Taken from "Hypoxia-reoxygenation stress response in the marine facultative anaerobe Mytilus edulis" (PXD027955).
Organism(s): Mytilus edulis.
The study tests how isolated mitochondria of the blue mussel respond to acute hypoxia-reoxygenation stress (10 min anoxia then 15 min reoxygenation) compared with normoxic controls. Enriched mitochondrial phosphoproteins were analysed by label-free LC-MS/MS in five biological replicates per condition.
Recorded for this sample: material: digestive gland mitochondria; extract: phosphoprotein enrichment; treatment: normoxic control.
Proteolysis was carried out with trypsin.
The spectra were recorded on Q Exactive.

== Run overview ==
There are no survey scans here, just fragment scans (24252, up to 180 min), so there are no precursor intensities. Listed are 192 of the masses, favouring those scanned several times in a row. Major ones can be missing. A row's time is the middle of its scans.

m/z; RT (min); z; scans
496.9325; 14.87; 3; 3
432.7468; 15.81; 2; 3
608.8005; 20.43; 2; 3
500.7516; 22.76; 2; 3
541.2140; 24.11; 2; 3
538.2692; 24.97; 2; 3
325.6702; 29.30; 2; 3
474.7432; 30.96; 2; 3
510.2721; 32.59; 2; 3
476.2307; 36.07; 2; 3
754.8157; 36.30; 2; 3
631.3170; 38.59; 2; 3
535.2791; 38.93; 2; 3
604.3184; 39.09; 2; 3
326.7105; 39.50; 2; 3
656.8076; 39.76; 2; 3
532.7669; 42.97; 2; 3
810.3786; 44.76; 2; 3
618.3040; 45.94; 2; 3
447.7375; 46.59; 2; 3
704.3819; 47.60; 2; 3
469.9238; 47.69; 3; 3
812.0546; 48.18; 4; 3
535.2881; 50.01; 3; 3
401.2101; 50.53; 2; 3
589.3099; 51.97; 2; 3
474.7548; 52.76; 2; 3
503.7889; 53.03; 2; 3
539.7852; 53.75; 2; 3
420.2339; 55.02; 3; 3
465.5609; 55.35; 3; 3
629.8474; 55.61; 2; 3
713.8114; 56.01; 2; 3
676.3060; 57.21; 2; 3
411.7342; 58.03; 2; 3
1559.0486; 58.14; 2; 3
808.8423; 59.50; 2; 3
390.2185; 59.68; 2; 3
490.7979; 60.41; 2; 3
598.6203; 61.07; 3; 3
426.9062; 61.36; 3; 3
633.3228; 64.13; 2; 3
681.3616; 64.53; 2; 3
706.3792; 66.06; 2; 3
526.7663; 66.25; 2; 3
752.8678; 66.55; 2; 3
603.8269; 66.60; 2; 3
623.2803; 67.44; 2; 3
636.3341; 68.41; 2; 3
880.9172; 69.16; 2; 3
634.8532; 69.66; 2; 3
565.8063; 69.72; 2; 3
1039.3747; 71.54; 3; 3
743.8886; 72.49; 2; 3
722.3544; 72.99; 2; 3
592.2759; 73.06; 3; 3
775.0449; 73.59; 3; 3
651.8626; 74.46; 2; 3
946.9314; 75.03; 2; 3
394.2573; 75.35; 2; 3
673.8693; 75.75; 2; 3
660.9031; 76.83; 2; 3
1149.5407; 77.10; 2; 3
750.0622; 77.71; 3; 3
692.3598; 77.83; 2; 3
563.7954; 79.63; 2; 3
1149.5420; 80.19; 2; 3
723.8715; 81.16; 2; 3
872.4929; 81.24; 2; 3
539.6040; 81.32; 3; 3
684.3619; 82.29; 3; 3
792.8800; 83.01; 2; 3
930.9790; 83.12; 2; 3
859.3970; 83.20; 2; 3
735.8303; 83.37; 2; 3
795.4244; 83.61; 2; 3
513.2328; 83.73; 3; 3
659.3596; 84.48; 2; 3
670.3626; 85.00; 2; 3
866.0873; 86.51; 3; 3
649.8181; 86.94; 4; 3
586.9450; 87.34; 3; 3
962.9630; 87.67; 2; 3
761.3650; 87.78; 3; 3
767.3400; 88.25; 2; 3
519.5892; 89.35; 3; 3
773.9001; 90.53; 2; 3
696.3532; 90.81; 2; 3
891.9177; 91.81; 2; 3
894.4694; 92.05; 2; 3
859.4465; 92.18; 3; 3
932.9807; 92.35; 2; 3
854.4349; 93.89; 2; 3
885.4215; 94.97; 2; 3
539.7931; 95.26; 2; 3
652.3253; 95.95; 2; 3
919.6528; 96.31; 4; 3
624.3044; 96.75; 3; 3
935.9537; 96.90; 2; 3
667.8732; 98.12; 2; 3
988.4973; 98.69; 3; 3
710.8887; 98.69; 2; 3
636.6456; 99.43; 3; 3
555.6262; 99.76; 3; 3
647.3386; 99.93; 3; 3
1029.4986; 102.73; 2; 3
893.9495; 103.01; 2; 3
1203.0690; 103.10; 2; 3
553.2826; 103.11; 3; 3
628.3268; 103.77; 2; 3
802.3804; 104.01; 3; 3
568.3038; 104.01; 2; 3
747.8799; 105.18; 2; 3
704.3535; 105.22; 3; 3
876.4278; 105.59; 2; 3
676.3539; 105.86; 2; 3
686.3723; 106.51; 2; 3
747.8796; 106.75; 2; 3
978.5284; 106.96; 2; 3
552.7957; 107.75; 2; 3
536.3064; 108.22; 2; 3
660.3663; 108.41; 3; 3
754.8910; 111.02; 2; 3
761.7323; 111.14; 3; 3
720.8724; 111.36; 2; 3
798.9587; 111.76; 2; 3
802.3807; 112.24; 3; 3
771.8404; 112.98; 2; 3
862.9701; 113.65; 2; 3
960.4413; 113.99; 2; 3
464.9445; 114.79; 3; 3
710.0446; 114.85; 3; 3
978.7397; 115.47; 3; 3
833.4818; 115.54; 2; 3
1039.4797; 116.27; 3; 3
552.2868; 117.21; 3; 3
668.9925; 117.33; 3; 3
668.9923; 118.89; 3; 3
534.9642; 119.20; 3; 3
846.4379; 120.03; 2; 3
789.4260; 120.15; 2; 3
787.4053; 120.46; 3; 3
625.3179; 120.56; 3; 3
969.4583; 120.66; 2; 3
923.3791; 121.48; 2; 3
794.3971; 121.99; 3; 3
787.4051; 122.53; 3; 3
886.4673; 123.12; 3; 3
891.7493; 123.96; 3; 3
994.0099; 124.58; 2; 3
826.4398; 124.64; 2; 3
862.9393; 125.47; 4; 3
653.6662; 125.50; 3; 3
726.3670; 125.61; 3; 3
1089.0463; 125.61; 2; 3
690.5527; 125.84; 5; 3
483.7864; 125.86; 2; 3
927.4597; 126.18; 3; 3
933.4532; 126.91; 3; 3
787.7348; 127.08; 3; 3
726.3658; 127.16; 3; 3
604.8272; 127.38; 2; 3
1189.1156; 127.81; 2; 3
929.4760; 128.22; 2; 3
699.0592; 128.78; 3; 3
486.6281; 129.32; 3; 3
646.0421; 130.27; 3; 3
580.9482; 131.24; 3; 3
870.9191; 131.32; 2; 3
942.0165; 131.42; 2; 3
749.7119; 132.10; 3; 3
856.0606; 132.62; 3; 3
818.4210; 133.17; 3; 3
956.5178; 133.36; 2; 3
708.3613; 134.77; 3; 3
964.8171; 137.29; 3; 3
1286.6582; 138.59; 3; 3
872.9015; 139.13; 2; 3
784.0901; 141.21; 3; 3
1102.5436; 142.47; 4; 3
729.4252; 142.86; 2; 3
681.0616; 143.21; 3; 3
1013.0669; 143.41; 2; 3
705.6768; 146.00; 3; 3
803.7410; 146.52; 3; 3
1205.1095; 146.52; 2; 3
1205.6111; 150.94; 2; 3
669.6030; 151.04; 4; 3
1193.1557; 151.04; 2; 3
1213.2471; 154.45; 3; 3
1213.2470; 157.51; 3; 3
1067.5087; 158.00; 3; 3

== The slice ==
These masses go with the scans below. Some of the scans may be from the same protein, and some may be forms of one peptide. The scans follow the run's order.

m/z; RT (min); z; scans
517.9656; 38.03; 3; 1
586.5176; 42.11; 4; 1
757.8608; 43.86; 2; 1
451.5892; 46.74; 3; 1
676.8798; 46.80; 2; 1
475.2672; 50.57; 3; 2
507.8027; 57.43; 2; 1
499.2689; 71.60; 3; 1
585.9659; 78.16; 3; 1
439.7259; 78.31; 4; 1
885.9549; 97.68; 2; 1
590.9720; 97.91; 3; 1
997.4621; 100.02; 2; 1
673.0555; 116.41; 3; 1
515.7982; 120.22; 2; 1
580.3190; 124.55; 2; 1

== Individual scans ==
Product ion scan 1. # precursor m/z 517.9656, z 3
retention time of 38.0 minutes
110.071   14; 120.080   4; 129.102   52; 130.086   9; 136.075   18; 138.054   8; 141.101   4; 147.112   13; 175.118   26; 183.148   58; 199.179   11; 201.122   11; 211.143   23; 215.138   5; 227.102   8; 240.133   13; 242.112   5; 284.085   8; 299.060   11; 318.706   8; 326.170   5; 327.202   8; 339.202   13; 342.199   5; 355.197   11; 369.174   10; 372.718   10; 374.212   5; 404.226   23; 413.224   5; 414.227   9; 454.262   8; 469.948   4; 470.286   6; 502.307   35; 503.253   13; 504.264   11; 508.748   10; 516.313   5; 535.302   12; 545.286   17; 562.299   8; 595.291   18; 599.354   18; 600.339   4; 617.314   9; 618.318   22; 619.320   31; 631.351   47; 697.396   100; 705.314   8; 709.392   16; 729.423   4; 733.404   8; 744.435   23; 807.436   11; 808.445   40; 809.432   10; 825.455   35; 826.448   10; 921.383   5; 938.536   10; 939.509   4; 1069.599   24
Putative peptide: SGPIKPEVLEAQRK (high, 99%)
Source protein: CANX (MEDL_52461, A0A8S3U3S3)
Annotated peaks:
y1-H2O: 129.102
y5: 631.351
b8: 808.445
y4: 502.307
y9: 1069.599
y6: 744.435
y10++: 599.354
b7: 709.392
y1: 147.112
y9++: 535.302
b4: 355.197
y6++: 372.718
y1-NH3: 130.086
a4: 327.202
internal-KPEV: 454.262
y12+++ 13C: 470.286
b3: 242.112
internal-EVL: 342.199
internal-PEV: 326.170
y12+++: 469.948

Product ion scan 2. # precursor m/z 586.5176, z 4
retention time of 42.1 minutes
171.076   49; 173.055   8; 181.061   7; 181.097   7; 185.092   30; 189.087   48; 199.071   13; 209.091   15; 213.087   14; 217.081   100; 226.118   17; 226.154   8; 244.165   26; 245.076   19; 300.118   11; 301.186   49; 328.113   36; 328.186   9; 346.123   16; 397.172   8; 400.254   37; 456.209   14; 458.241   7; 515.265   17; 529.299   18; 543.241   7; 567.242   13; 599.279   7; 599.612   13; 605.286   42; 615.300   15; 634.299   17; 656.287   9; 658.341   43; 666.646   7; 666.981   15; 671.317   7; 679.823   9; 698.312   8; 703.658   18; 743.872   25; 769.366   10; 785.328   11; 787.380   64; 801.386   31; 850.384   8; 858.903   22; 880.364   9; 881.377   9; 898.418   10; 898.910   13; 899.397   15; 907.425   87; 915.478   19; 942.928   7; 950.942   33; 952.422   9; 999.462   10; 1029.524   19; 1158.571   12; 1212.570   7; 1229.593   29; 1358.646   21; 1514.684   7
Putative peptide: TDEPSPDDKEAENKEEEVGPK (high, 99%)
Source protein: CANX (MEDL_52461, A0A8S3U3S3)
Annotated peaks:
b2: 217.081
y16++: 907.425
y7: 787.380
y3: 301.186
a2: 189.087
y6: 658.341
y16+++: 605.286
y4: 400.254
b3-H2O: 328.113
y17++: 950.942
y14++: 801.386
internal-PS: 185.092
y11: 1229.593
y2: 244.165
y13++: 743.872
y15++: 858.903
y12: 1358.646
y8: 915.478
internal-DE: 245.076
y9: 1029.524
y5: 529.299
y9++: 515.265
y17+++: 634.299
b3: 346.123
y11++: 615.300
y18+++ 13C: 666.981
internal-PDDK: 456.209
internal-PD: 213.087
b2-H2O: 199.071
y16-NH3++: 898.910
y10: 1158.571
internal-SPD: 300.118
y18++: 999.462
y16-H2O++: 898.418
y7-H2O: 769.366
internal-PDDKEA: 656.287
y12++: 679.823
y2-H2O: 226.154
y15-NH3++: 850.384
internal-PSPD: 397.172
y12-NH3++: 671.317
y8++: 458.241
y11-NH3: 1212.570
y18+++: 666.646

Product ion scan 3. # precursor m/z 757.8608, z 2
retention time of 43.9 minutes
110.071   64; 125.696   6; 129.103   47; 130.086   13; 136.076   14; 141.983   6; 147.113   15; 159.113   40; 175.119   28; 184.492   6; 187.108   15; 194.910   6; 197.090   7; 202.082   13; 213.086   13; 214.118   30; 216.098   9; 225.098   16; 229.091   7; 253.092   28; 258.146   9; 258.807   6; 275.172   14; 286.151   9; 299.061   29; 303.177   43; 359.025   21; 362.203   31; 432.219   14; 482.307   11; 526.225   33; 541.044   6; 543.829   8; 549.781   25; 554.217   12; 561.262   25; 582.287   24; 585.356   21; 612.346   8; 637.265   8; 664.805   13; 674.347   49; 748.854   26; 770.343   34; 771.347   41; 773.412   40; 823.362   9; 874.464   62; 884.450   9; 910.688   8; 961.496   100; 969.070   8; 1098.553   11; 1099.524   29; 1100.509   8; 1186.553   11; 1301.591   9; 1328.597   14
Putative peptide: SVDDHSTVLEEQR (high, 99%)
Source protein: Cytochrome b561 domain-containing protein (MEDL_32161, A0A8S3SIF0)
Annotated peaks:
y8: 961.496
H immonium: 110.071
y7: 874.464
y5: 674.347
y2: 303.177
a2: 159.113
y6: 773.412
a5: 526.225
internal-DH: 253.092
y1: 175.119
precursor-H2O++: 748.854
y9++: 549.781
y4: 561.262
internal-HS: 225.098
b2: 187.108
y3: 432.219
y11: 1328.597
y11++: 664.805
b5: 554.217
y9: 1098.553
b8-H2O: 823.362
y2-NH3: 286.151

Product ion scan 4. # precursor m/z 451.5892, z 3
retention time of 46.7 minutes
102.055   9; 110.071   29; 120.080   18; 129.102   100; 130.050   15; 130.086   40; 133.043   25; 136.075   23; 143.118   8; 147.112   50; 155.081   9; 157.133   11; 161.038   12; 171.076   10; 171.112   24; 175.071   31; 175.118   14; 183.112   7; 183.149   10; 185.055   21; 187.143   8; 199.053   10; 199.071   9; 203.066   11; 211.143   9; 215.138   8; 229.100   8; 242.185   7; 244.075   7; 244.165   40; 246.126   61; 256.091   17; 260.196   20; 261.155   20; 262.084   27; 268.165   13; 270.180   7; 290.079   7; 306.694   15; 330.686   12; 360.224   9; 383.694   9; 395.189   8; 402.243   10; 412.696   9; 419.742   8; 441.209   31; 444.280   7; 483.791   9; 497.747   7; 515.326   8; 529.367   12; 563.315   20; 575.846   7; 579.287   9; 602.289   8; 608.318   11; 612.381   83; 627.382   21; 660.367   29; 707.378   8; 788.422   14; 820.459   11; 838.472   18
Putative peptide: DSALKGDHGLVLK (high, 99%)
Source protein: CANX (MEDL_52461, A0A8S3U3S3)
Annotated peaks:
y1-H2O: 129.102
y1: 147.112
y1-NH3: 130.086
a2: 175.071
b9++: 441.209
H immonium: 110.071
b2-H2O: 185.055
y2: 260.196
y8: 838.472
b3-H2O: 256.091
y5: 529.367
y8-H2O: 820.459
b2: 203.066
y9++: 483.791
b8++: 412.696
y8++: 419.742
y11++: 575.846
y2-H2O: 242.185
b10++: 497.747
internal-GLV: 270.180

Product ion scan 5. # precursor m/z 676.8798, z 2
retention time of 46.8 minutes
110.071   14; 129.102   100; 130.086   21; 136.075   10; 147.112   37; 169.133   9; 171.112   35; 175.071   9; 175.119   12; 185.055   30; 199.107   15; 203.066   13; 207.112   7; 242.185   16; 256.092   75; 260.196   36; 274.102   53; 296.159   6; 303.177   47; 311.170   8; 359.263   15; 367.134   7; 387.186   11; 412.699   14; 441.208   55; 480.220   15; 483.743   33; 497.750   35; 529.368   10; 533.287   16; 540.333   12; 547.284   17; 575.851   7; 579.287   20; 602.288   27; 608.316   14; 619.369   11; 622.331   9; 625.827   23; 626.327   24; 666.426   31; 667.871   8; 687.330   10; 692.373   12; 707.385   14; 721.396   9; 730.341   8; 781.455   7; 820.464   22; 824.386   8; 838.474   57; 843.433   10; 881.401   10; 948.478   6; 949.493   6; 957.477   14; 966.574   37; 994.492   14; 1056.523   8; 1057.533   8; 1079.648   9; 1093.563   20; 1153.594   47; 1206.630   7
The same neutral mass as scan 4, in a different charge state and at about the same time. Shared peaks include that scan's b8++, b9++, b10++, y1, y2, y5, y8 and y11++.
Putative peptide: DSALKGDHGLVLK (high, 99%)
Source protein: CANX (MEDL_52461, A0A8S3U3S3)
Annotated peaks:
y1-H2O: 129.102
b3-H2O: 256.092
y8: 838.474
b9++: 441.208
b3: 274.102
y9: 966.574
y1: 147.112
y2: 260.196
b10++: 497.750
internal-GL: 171.112
y6: 666.426
b2-H2O: 185.055
y8-H2O: 820.464
y1-NH3: 130.086
b11: 1093.563
b11++: 547.284
y2-H2O: 242.185
y3: 359.263
b8++: 412.699
b10: 994.492
H immonium: 110.071
b2: 203.066
y10++: 540.333
b4: 387.186
y12++: 619.369
b9: 881.401
b7: 687.330
y5: 529.368
y10: 1079.648
a2: 175.071
precursor-H2O++: 667.871
b8: 824.386
y11++: 575.851
internal-GDHG: 367.134
y7: 781.455
Probable second peptide in the scan: TPPVNIQPSDQR, 2+, precursor 676.35. Ions: y1 175.119, b2 199.107, b3 296.159, y2 303.177, y5 602.288, y6 730.341, y7 843.433, y8 957.477, y10 1153.594

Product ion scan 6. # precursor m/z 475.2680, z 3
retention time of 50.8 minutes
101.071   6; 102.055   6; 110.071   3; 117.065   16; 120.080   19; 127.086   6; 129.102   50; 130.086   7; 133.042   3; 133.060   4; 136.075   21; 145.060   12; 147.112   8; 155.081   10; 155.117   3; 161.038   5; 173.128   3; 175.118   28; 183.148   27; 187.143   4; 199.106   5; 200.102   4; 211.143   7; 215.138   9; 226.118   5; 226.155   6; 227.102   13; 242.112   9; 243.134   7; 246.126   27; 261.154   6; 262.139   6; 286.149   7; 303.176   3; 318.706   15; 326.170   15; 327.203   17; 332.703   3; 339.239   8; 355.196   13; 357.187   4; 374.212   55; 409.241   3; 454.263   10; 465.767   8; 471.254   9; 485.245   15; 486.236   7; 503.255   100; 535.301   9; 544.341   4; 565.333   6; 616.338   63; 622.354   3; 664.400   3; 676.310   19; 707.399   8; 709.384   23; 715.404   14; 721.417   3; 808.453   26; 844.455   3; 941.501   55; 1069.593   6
Against scan 1, the neutral mass is about 128.09 Da lighter. Shared peaks include that scan's b3, b4, b7 and b8. Moved by the same mass, divided by the ion's charge: scan 1's y4 to 374.212 (y3 here), y5 to 503.255 (y4 here), y6 to 616.338 (y5 here), y9 to 941.501 (y8 here), y9++ to 471.254 (y8++ here).
Putative peptide: SGPIKPEVLEAQR (high, 99%)
Source protein: CANX (MEDL_52461, A0A8S3U3S3)
Annotated peaks:
y4: 503.255
y5: 616.338
y8: 941.501
y3: 374.212
y1: 175.118
internal-PI-CO: 183.148
b8: 808.453
b7: 709.384
a4: 327.203
a2: 117.065
y4-H2O: 485.245
internal-PEV: 326.170
y6: 715.404
internal-PE: 227.102
b4: 355.196
b2: 145.060
internal-GP: 155.081
internal-KPEV: 454.263
y8++: 471.254
internal-LE-CO: 215.138
y9++: 535.301
b3: 242.112
internal-PIK: 339.239
internal-PI: 211.143
y2-NH3: 286.149
internal-LE: 243.134
internal-PIKPE: 565.333
internal-GP-CO: 127.086
internal-KP: 226.155
Q immonium: 101.071
E immonium: 102.055
y9: 1069.593
internal-PE-CO: 199.106
y3-NH3: 357.187
internal-AQ: 200.102
y7: 844.455
y2: 303.176
internal-PIKPEV: 664.400

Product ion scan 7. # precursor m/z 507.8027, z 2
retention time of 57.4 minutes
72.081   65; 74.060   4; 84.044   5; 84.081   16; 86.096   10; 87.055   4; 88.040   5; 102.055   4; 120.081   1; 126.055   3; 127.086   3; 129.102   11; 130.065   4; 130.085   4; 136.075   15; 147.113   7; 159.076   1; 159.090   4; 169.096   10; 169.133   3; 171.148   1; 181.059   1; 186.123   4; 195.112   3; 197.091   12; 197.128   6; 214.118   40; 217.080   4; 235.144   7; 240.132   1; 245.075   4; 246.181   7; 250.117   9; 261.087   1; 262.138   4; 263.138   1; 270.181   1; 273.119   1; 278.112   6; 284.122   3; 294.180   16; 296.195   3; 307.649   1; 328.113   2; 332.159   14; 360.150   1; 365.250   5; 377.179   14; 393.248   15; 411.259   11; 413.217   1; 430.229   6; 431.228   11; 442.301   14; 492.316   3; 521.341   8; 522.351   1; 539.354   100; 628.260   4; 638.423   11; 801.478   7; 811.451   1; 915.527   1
Putative peptide: VNYVPPVVK (high, 99%)
Source protein: CANX (MEDL_52461, A0A8S3U3S3)
Annotated peaks:
y5: 539.354
V immonium: 72.081
b2: 214.118
internal-VPP: 294.180
K-NH3 immonium: 84.081
internal-VPPV: 393.248
Y immonium: 136.075
y4: 442.301
b3: 377.179
b2-NH3: 197.091
y1-H2O: 129.102
y6: 638.423
internal-NY-CO: 250.117
internal-YV-CO: 235.144
y2: 246.181
y1: 147.113
y7: 801.478
internal-VP: 197.128
internal-NY: 278.112
N immonium: 87.055
a2: 186.123
y1-NH3: 130.085
internal-PP: 195.112
internal-VP-CO: 169.133
internal-PVV: 296.195
y8: 915.527
y5++: 270.181
internal-YV: 263.138
b3-NH3: 360.150

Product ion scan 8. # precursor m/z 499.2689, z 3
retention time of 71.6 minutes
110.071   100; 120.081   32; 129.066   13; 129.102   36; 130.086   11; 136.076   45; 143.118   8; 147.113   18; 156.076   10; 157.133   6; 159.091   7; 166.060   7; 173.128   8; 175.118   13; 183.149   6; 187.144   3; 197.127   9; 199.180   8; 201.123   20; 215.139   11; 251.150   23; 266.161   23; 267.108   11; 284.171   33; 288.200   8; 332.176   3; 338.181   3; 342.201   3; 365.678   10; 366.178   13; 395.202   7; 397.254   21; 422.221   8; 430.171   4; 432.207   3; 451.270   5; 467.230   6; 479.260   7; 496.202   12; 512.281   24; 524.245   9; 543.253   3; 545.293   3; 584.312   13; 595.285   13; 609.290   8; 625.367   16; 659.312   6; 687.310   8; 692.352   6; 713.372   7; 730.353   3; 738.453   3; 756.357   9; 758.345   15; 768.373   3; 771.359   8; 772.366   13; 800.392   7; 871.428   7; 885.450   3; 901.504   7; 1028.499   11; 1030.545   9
Putative peptide: AGSLHEYLLDIHK (high, 99%)
Source protein: CYP20A (MEDL_27626, A0A8S3RXN7)
Annotated peaks:
H immonium: 110.071
Y immonium: 136.076
y1-H2O: 129.102
y2: 284.171
y4: 512.281
internal-LH: 251.150
y2-H2O: 266.161
y3: 397.254
internal-SL: 201.123
y1: 147.113
y5: 625.367
b7: 758.345
b2: 129.066
internal-DIH: 366.178
b6: 595.285
y9++: 584.312
internal-HE: 267.108
y1-NH3: 130.086
y8: 1030.545
internal-SL-CO: 173.128
b8: 871.428
internal-GSLH: 395.202
y7: 901.504
internal-LDIH: 479.260
internal-HEY: 430.171
internal-LHEY: 543.253
a7: 730.353
internal-SLH: 338.181
y6: 738.453
internal-LLD: 342.201

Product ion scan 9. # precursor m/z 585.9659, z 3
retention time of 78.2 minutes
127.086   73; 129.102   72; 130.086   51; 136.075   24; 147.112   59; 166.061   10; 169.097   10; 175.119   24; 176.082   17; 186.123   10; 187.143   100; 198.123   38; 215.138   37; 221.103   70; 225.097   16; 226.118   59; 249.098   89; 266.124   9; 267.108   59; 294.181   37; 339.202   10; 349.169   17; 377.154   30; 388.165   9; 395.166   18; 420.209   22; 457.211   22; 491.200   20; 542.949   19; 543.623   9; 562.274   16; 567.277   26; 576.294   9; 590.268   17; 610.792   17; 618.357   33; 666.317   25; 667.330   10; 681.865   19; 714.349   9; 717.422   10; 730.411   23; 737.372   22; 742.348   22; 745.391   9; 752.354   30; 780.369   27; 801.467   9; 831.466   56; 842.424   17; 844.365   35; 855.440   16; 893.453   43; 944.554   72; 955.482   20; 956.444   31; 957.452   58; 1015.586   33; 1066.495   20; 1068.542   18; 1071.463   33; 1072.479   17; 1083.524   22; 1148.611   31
Putative peptide: EHQNVFDRPPELFK (high, 99%)
Source protein: CYP20A (MEDL_27626, A0A8S3RXN7)
Annotated peaks:
b2-H2O: 249.098
y1-H2O: 129.102
b2: 267.108
y1: 147.112
y1-NH3: 130.086
y2: 294.181
y9: 1148.611
b3-H2O: 377.154
y6: 730.411
b4-H2O: 491.200
y13+++: 542.949
b3: 395.166
b10++: 610.792
b5-H2O: 590.268
y12++: 745.391

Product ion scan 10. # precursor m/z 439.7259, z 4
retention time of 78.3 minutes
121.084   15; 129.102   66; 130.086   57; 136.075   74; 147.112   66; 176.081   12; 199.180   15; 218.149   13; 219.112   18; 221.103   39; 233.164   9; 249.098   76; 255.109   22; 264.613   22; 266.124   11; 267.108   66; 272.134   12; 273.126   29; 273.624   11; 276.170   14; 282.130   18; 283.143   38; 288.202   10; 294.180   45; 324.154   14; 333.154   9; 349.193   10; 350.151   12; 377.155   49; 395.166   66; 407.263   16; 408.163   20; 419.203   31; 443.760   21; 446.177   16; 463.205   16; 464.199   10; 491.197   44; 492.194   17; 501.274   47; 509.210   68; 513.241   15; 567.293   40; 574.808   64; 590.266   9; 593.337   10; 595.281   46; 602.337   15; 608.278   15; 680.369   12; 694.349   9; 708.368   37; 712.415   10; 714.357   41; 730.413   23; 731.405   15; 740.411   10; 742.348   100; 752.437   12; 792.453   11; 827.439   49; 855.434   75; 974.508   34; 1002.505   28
The same neutral mass as scan 9, in a different charge state and at about the same time. The peaks in common include that scan's b2, b3, y1, y2 and y6.
Putative peptide: EHQNVFDRPPELFK (high, 99%)
Source protein: CYP20A (MEDL_27626, A0A8S3RXN7)
Annotated peaks:
b2-H2O: 249.098
b4: 509.210
y1: 147.112
b3: 395.166
y1-H2O: 129.102
b2: 267.108
y9++: 574.808
y1-NH3: 130.086
b3-H2O: 377.155
y8++: 501.274
y2: 294.180
b4-H2O: 491.197
internal-FDR: 419.203
y6: 730.413
b4++: 255.109
y7++: 443.760
y3: 407.263
b5: 608.278
internal-PPE: 324.154
y2-H2O: 276.170
internal-DR: 272.134
internal-HQ: 266.124
b5-H2O: 590.266

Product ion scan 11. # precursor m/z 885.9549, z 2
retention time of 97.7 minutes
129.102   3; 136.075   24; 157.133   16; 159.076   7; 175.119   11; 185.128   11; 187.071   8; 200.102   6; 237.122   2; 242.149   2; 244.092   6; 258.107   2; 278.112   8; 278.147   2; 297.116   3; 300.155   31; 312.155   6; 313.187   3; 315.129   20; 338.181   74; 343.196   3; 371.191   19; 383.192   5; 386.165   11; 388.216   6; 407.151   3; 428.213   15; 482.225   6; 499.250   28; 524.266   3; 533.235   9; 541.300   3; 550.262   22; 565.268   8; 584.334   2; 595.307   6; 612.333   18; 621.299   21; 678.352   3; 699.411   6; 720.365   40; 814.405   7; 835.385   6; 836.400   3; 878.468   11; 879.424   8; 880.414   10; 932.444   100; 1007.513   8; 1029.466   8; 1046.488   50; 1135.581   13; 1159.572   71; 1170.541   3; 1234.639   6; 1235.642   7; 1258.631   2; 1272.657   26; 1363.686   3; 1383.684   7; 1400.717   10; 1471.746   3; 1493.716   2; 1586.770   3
Putative peptide: AIDAQILNPDVAPDYR (high, 99%)
Source protein: NADH dehydrogenase [ubiquinone] 1 beta subcomplex subunit 7 (MEDL_20828, A0A8S3REY0)
Annotated peaks:
y8: 932.444
y2: 338.181
y10: 1159.572
y9: 1046.488
y6: 720.365
b3: 300.155
b5: 499.250
y11: 1272.657
Y immonium: 136.075
y4: 550.262
y5: 621.299
internal-DAQ: 315.129
b4: 371.191
b6: 612.333
a2: 157.133
internal-IDAQ: 428.213
b2: 185.128
y1: 175.119
y12: 1400.717
y4-NH3: 533.235
internal-DA: 187.071
y9-NH3: 1029.466
y12-NH3: 1383.684
internal-DA-CO: 159.076
internal-PDV: 312.155
internal-AQ: 200.102
y7: 835.385
b5-NH3: 482.225
b6-NH3: 595.307
internal-PDVA: 383.192
internal-AQI: 313.187
a4: 343.196
y14: 1586.770
y13: 1471.746
internal-QI: 242.149

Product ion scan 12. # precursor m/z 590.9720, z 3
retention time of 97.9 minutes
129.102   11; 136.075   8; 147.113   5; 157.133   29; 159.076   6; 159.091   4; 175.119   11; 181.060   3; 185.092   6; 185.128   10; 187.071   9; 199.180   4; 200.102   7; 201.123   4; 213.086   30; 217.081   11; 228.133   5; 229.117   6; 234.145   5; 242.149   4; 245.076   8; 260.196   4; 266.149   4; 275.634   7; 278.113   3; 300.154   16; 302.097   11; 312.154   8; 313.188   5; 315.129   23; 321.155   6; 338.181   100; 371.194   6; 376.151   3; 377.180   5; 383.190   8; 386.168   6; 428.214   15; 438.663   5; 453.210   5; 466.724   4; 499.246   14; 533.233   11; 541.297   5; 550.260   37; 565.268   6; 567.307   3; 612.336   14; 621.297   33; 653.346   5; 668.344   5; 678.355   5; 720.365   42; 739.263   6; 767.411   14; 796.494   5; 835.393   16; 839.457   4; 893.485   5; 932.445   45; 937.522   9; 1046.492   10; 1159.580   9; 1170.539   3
Same neutral mass as scan 11, at another charge and at about the same time. Recurring here: scan 11's y2, y4, y5, y6, y7, y8, y9 and y10.
Putative peptide: AIDAQILNPDVAPDYR (high, 99%)
Source protein: NADH dehydrogenase [ubiquinone] 1 beta subcomplex subunit 7 (MEDL_20828, A0A8S3REY0)
Annotated peaks:
y2: 338.181
y8: 932.445
y6: 720.365
y4: 550.260
y5: 621.297
internal-PD: 213.086
a2: 157.133
internal-DAQ: 315.129
b3: 300.154
y7: 835.393
internal-IDAQ: 428.214
b5: 499.246
b6: 612.336
y4-NH3: 533.233
y1: 175.119
b2: 185.128
y9: 1046.492
y10: 1159.580
internal-DA: 187.071
Y immonium: 136.075
internal-PDVA: 383.190
internal-PDV: 312.154
y4++: 275.634
internal-AQ: 200.102
b4: 371.194
internal-ID: 229.117
y2-NH3: 321.155
internal-PD-CO: 185.092
internal-DA-CO: 159.076
internal-AQI: 313.188
internal-LN: 228.133
y3: 453.210
internal-ID-CO: 201.123
internal-QI: 242.149
b8: 839.457
y8++: 466.724
internal-PDY: 376.151
Probable second peptide in the scan: DEGIVNYMIK, 2+, precursor 591.30. Ions: y1 147.113, b2 245.076, y2 260.196, b3 302.097, y5 668.344, y6 767.411, y8 937.522

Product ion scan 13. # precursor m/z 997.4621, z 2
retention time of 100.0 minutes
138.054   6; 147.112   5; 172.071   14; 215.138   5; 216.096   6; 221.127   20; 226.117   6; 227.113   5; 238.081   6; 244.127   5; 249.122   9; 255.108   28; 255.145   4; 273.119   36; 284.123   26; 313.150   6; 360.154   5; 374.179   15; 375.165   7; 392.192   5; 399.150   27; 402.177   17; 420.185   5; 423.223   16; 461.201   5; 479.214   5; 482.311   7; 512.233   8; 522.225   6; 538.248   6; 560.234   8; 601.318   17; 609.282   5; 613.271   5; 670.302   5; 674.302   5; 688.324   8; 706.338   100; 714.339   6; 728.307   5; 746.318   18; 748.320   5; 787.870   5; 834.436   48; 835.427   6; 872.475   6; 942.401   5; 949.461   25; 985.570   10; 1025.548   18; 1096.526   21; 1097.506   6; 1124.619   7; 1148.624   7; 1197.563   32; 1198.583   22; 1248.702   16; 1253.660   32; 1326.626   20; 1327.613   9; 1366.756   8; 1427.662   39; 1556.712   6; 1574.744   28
Putative peptide: GNTFFTETFDKPADFEK (high, 99%)
Source protein: CANX (MEDL_52461, A0A8S3U3S3)
Annotated peaks:
y6: 706.338
y7: 834.436
y12: 1427.662
b3: 273.119
y10: 1197.563
y13: 1574.744
b3-H2O: 255.108
internal-PAD: 284.123
y8: 949.461
y9: 1096.526
internal-TF-CO: 221.127
y11: 1326.626
b4-H2O: 402.177
y3: 423.223
b2: 172.071
internal-TF: 249.122
internal-PADFE: 560.234
y6-H2O: 688.324
y12++: 714.339
internal-NT: 216.096
y4: 538.248
y13-H2O: 1556.712
internal-DK: 244.127
y13++: 787.870
b4: 420.185
y1: 147.112
y5: 609.282
internal-FTET: 479.214
a4: 392.192

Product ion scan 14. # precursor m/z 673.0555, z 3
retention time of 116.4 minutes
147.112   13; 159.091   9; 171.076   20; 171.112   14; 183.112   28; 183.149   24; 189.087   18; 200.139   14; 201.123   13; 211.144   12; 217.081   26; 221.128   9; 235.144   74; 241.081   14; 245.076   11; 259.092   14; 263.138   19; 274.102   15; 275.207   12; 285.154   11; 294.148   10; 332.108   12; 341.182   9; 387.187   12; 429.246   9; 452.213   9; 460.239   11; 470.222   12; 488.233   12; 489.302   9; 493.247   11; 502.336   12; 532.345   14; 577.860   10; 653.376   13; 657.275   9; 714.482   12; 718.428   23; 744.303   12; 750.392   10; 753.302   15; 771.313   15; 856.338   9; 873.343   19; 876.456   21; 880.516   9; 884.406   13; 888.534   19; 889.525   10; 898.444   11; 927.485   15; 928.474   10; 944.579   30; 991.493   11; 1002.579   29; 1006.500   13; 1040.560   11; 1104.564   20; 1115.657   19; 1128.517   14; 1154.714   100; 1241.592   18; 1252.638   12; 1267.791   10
Putative peptide: YVTSEGLIPITELVNLKK (fairly high, 90%)
Source protein: ATPeF0S (MEDL_53671, A0A8S3UGF6)
Annotated peaks:
y10: 1154.714
a2: 235.144
y8: 944.579
b2: 263.138
internal-SEG: 274.102
y1: 147.112
y4: 502.336
internal-SEGL: 387.187
y2: 275.207
y6: 714.482
y11: 1267.791
y10++: 577.860

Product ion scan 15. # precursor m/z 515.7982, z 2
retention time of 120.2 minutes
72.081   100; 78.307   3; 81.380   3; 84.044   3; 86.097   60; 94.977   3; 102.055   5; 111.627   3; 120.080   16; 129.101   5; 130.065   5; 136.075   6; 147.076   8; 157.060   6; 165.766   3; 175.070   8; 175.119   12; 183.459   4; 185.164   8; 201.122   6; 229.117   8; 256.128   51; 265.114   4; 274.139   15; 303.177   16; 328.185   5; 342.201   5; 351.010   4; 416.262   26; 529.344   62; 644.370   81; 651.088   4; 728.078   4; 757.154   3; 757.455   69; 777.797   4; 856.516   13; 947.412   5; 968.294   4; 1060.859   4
Putative peptide: SSVLDILAGR (high, 99%)
Source protein: ABCG2 (MEDL_34589, A0A8S3SMD3)
Annotated peaks:
V immonium: 72.081
y6: 644.370
y7: 757.455
y5: 529.344
L/I immonium: 86.097
b3-H2O: 256.128
y4: 416.262
y3: 303.177
b3: 274.139
y8: 856.516
y1: 175.119
internal-LD: 229.117
a2: 147.076
b2: 175.070
b2-H2O: 157.060
internal-LD-CO: 201.122
internal-LDI: 342.201
internal-VLD: 328.185

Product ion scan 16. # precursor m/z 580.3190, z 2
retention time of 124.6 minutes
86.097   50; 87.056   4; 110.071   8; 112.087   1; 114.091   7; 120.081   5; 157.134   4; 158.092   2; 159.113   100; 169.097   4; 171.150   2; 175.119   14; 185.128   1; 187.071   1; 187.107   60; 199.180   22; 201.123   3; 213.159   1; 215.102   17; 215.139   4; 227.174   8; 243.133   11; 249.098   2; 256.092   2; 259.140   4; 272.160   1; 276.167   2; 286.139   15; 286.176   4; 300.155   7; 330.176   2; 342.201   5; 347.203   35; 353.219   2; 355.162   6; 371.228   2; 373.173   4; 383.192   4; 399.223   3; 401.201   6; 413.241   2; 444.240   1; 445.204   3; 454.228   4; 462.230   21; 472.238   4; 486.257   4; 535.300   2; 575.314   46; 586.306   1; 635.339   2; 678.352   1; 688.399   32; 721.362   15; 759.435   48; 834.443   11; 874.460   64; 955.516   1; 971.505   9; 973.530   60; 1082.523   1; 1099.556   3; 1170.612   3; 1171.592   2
Putative peptide: SVVDAILDATR (high, 99%)
Source protein: CANX (MEDL_52461, A0A8S3U3S3)
Annotated peaks:
a2: 159.113
y8: 874.460
y9: 973.530
b2: 187.107
L/I immonium: 86.097
y7: 759.435
y5: 575.314
y3: 347.203
y6: 688.399
y4: 462.230
internal-VD: 215.102
internal-VDA: 286.139
y1: 175.119
internal-DAI: 300.155
b4: 401.201
internal-ILD: 342.201
b5: 472.238
y2-NH3: 259.140
b5-H2O: 454.228
b3: 286.176
b4-H2O: 383.192
internal-AI-CO: 157.134
b2-H2O: 169.097
y4-NH3: 445.204
internal-VDAI: 399.223
internal-DAIL: 413.241
y3-NH3: 330.176
y1-NH3: 158.092
y2: 276.167
y9-H2O: 955.516
internal-AI: 185.128
R-NH3 immonium: 112.087
internal-DA: 187.071
Probable second peptide in the scan: LILEVAQHLGENFVR, 3+, precursor 579.99. Ions: b2 227.174, y4 535.300, y6 721.362, y7 834.443, y8 971.505, y9 1099.556

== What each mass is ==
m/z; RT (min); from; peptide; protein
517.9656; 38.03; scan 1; SGPIKPEVLEAQRK; CANX (A0A8S3U3S3)
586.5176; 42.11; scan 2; TDEPSPDDKEAENKEEEVGPK; CANX (A0A8S3U3S3)
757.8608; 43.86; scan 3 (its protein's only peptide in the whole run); SVDDHSTVLEEQR; Cytochrome b561 domain-containing protein (A0A8S3SIF0) (rests on one peptide)
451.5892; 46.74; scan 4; DSALKGDHGLVLK; CANX (A0A8S3U3S3)
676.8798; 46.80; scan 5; DSALKGDHGLVLK; CANX (A0A8S3U3S3)
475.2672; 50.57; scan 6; SGPIKPEVLEAQR; CANX (A0A8S3U3S3)
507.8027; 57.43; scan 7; VNYVPPVVK; CANX (A0A8S3U3S3)
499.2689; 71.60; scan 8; AGSLHEYLLDIHK; CYP20A (A0A8S3RXN7)
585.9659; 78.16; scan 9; EHQNVFDRPPELFK; CYP20A (A0A8S3RXN7)
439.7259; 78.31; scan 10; EHQNVFDRPPELFK; CYP20A (A0A8S3RXN7)
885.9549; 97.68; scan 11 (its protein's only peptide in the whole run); AIDAQILNPDVAPDYR; NADH dehydrogenase [ubiquinone] 1 beta subcomplex subunit 7 (A0A8S3REY0) (rests on one peptide)
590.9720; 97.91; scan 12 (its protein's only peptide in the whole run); AIDAQILNPDVAPDYR; NADH dehydrogenase [ubiquinone] 1 beta subcomplex subunit 7 (A0A8S3REY0) (rests on one peptide)
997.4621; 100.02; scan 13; GNTFFTETFDKPADFEK; CANX (A0A8S3U3S3)
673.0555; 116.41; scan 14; YVTSEGLIPITELVNLKK; ATPeF0S (A0A8S3UGF6)
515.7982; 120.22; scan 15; SSVLDILAGR; ABCG2 (A0A8S3SMD3)
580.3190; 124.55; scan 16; SVVDAILDATR; CANX (A0A8S3U3S3)

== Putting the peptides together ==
- Scans 1, 2, 4, 5, 6, 7, 13 and 16: 7 peptides of CANX (MEDL_52461, A0A8S3U3S3). These scans cover residues 48-73, 122-134, 434-444, 514-527 and 529-549 of its 605 residues.
- Scans 8, 9 and 10: 2 peptides of CYP20A (MEDL_27626, A0A8S3RXN7). These scans cover residues 51-63 and 89-102 of its 468 residues.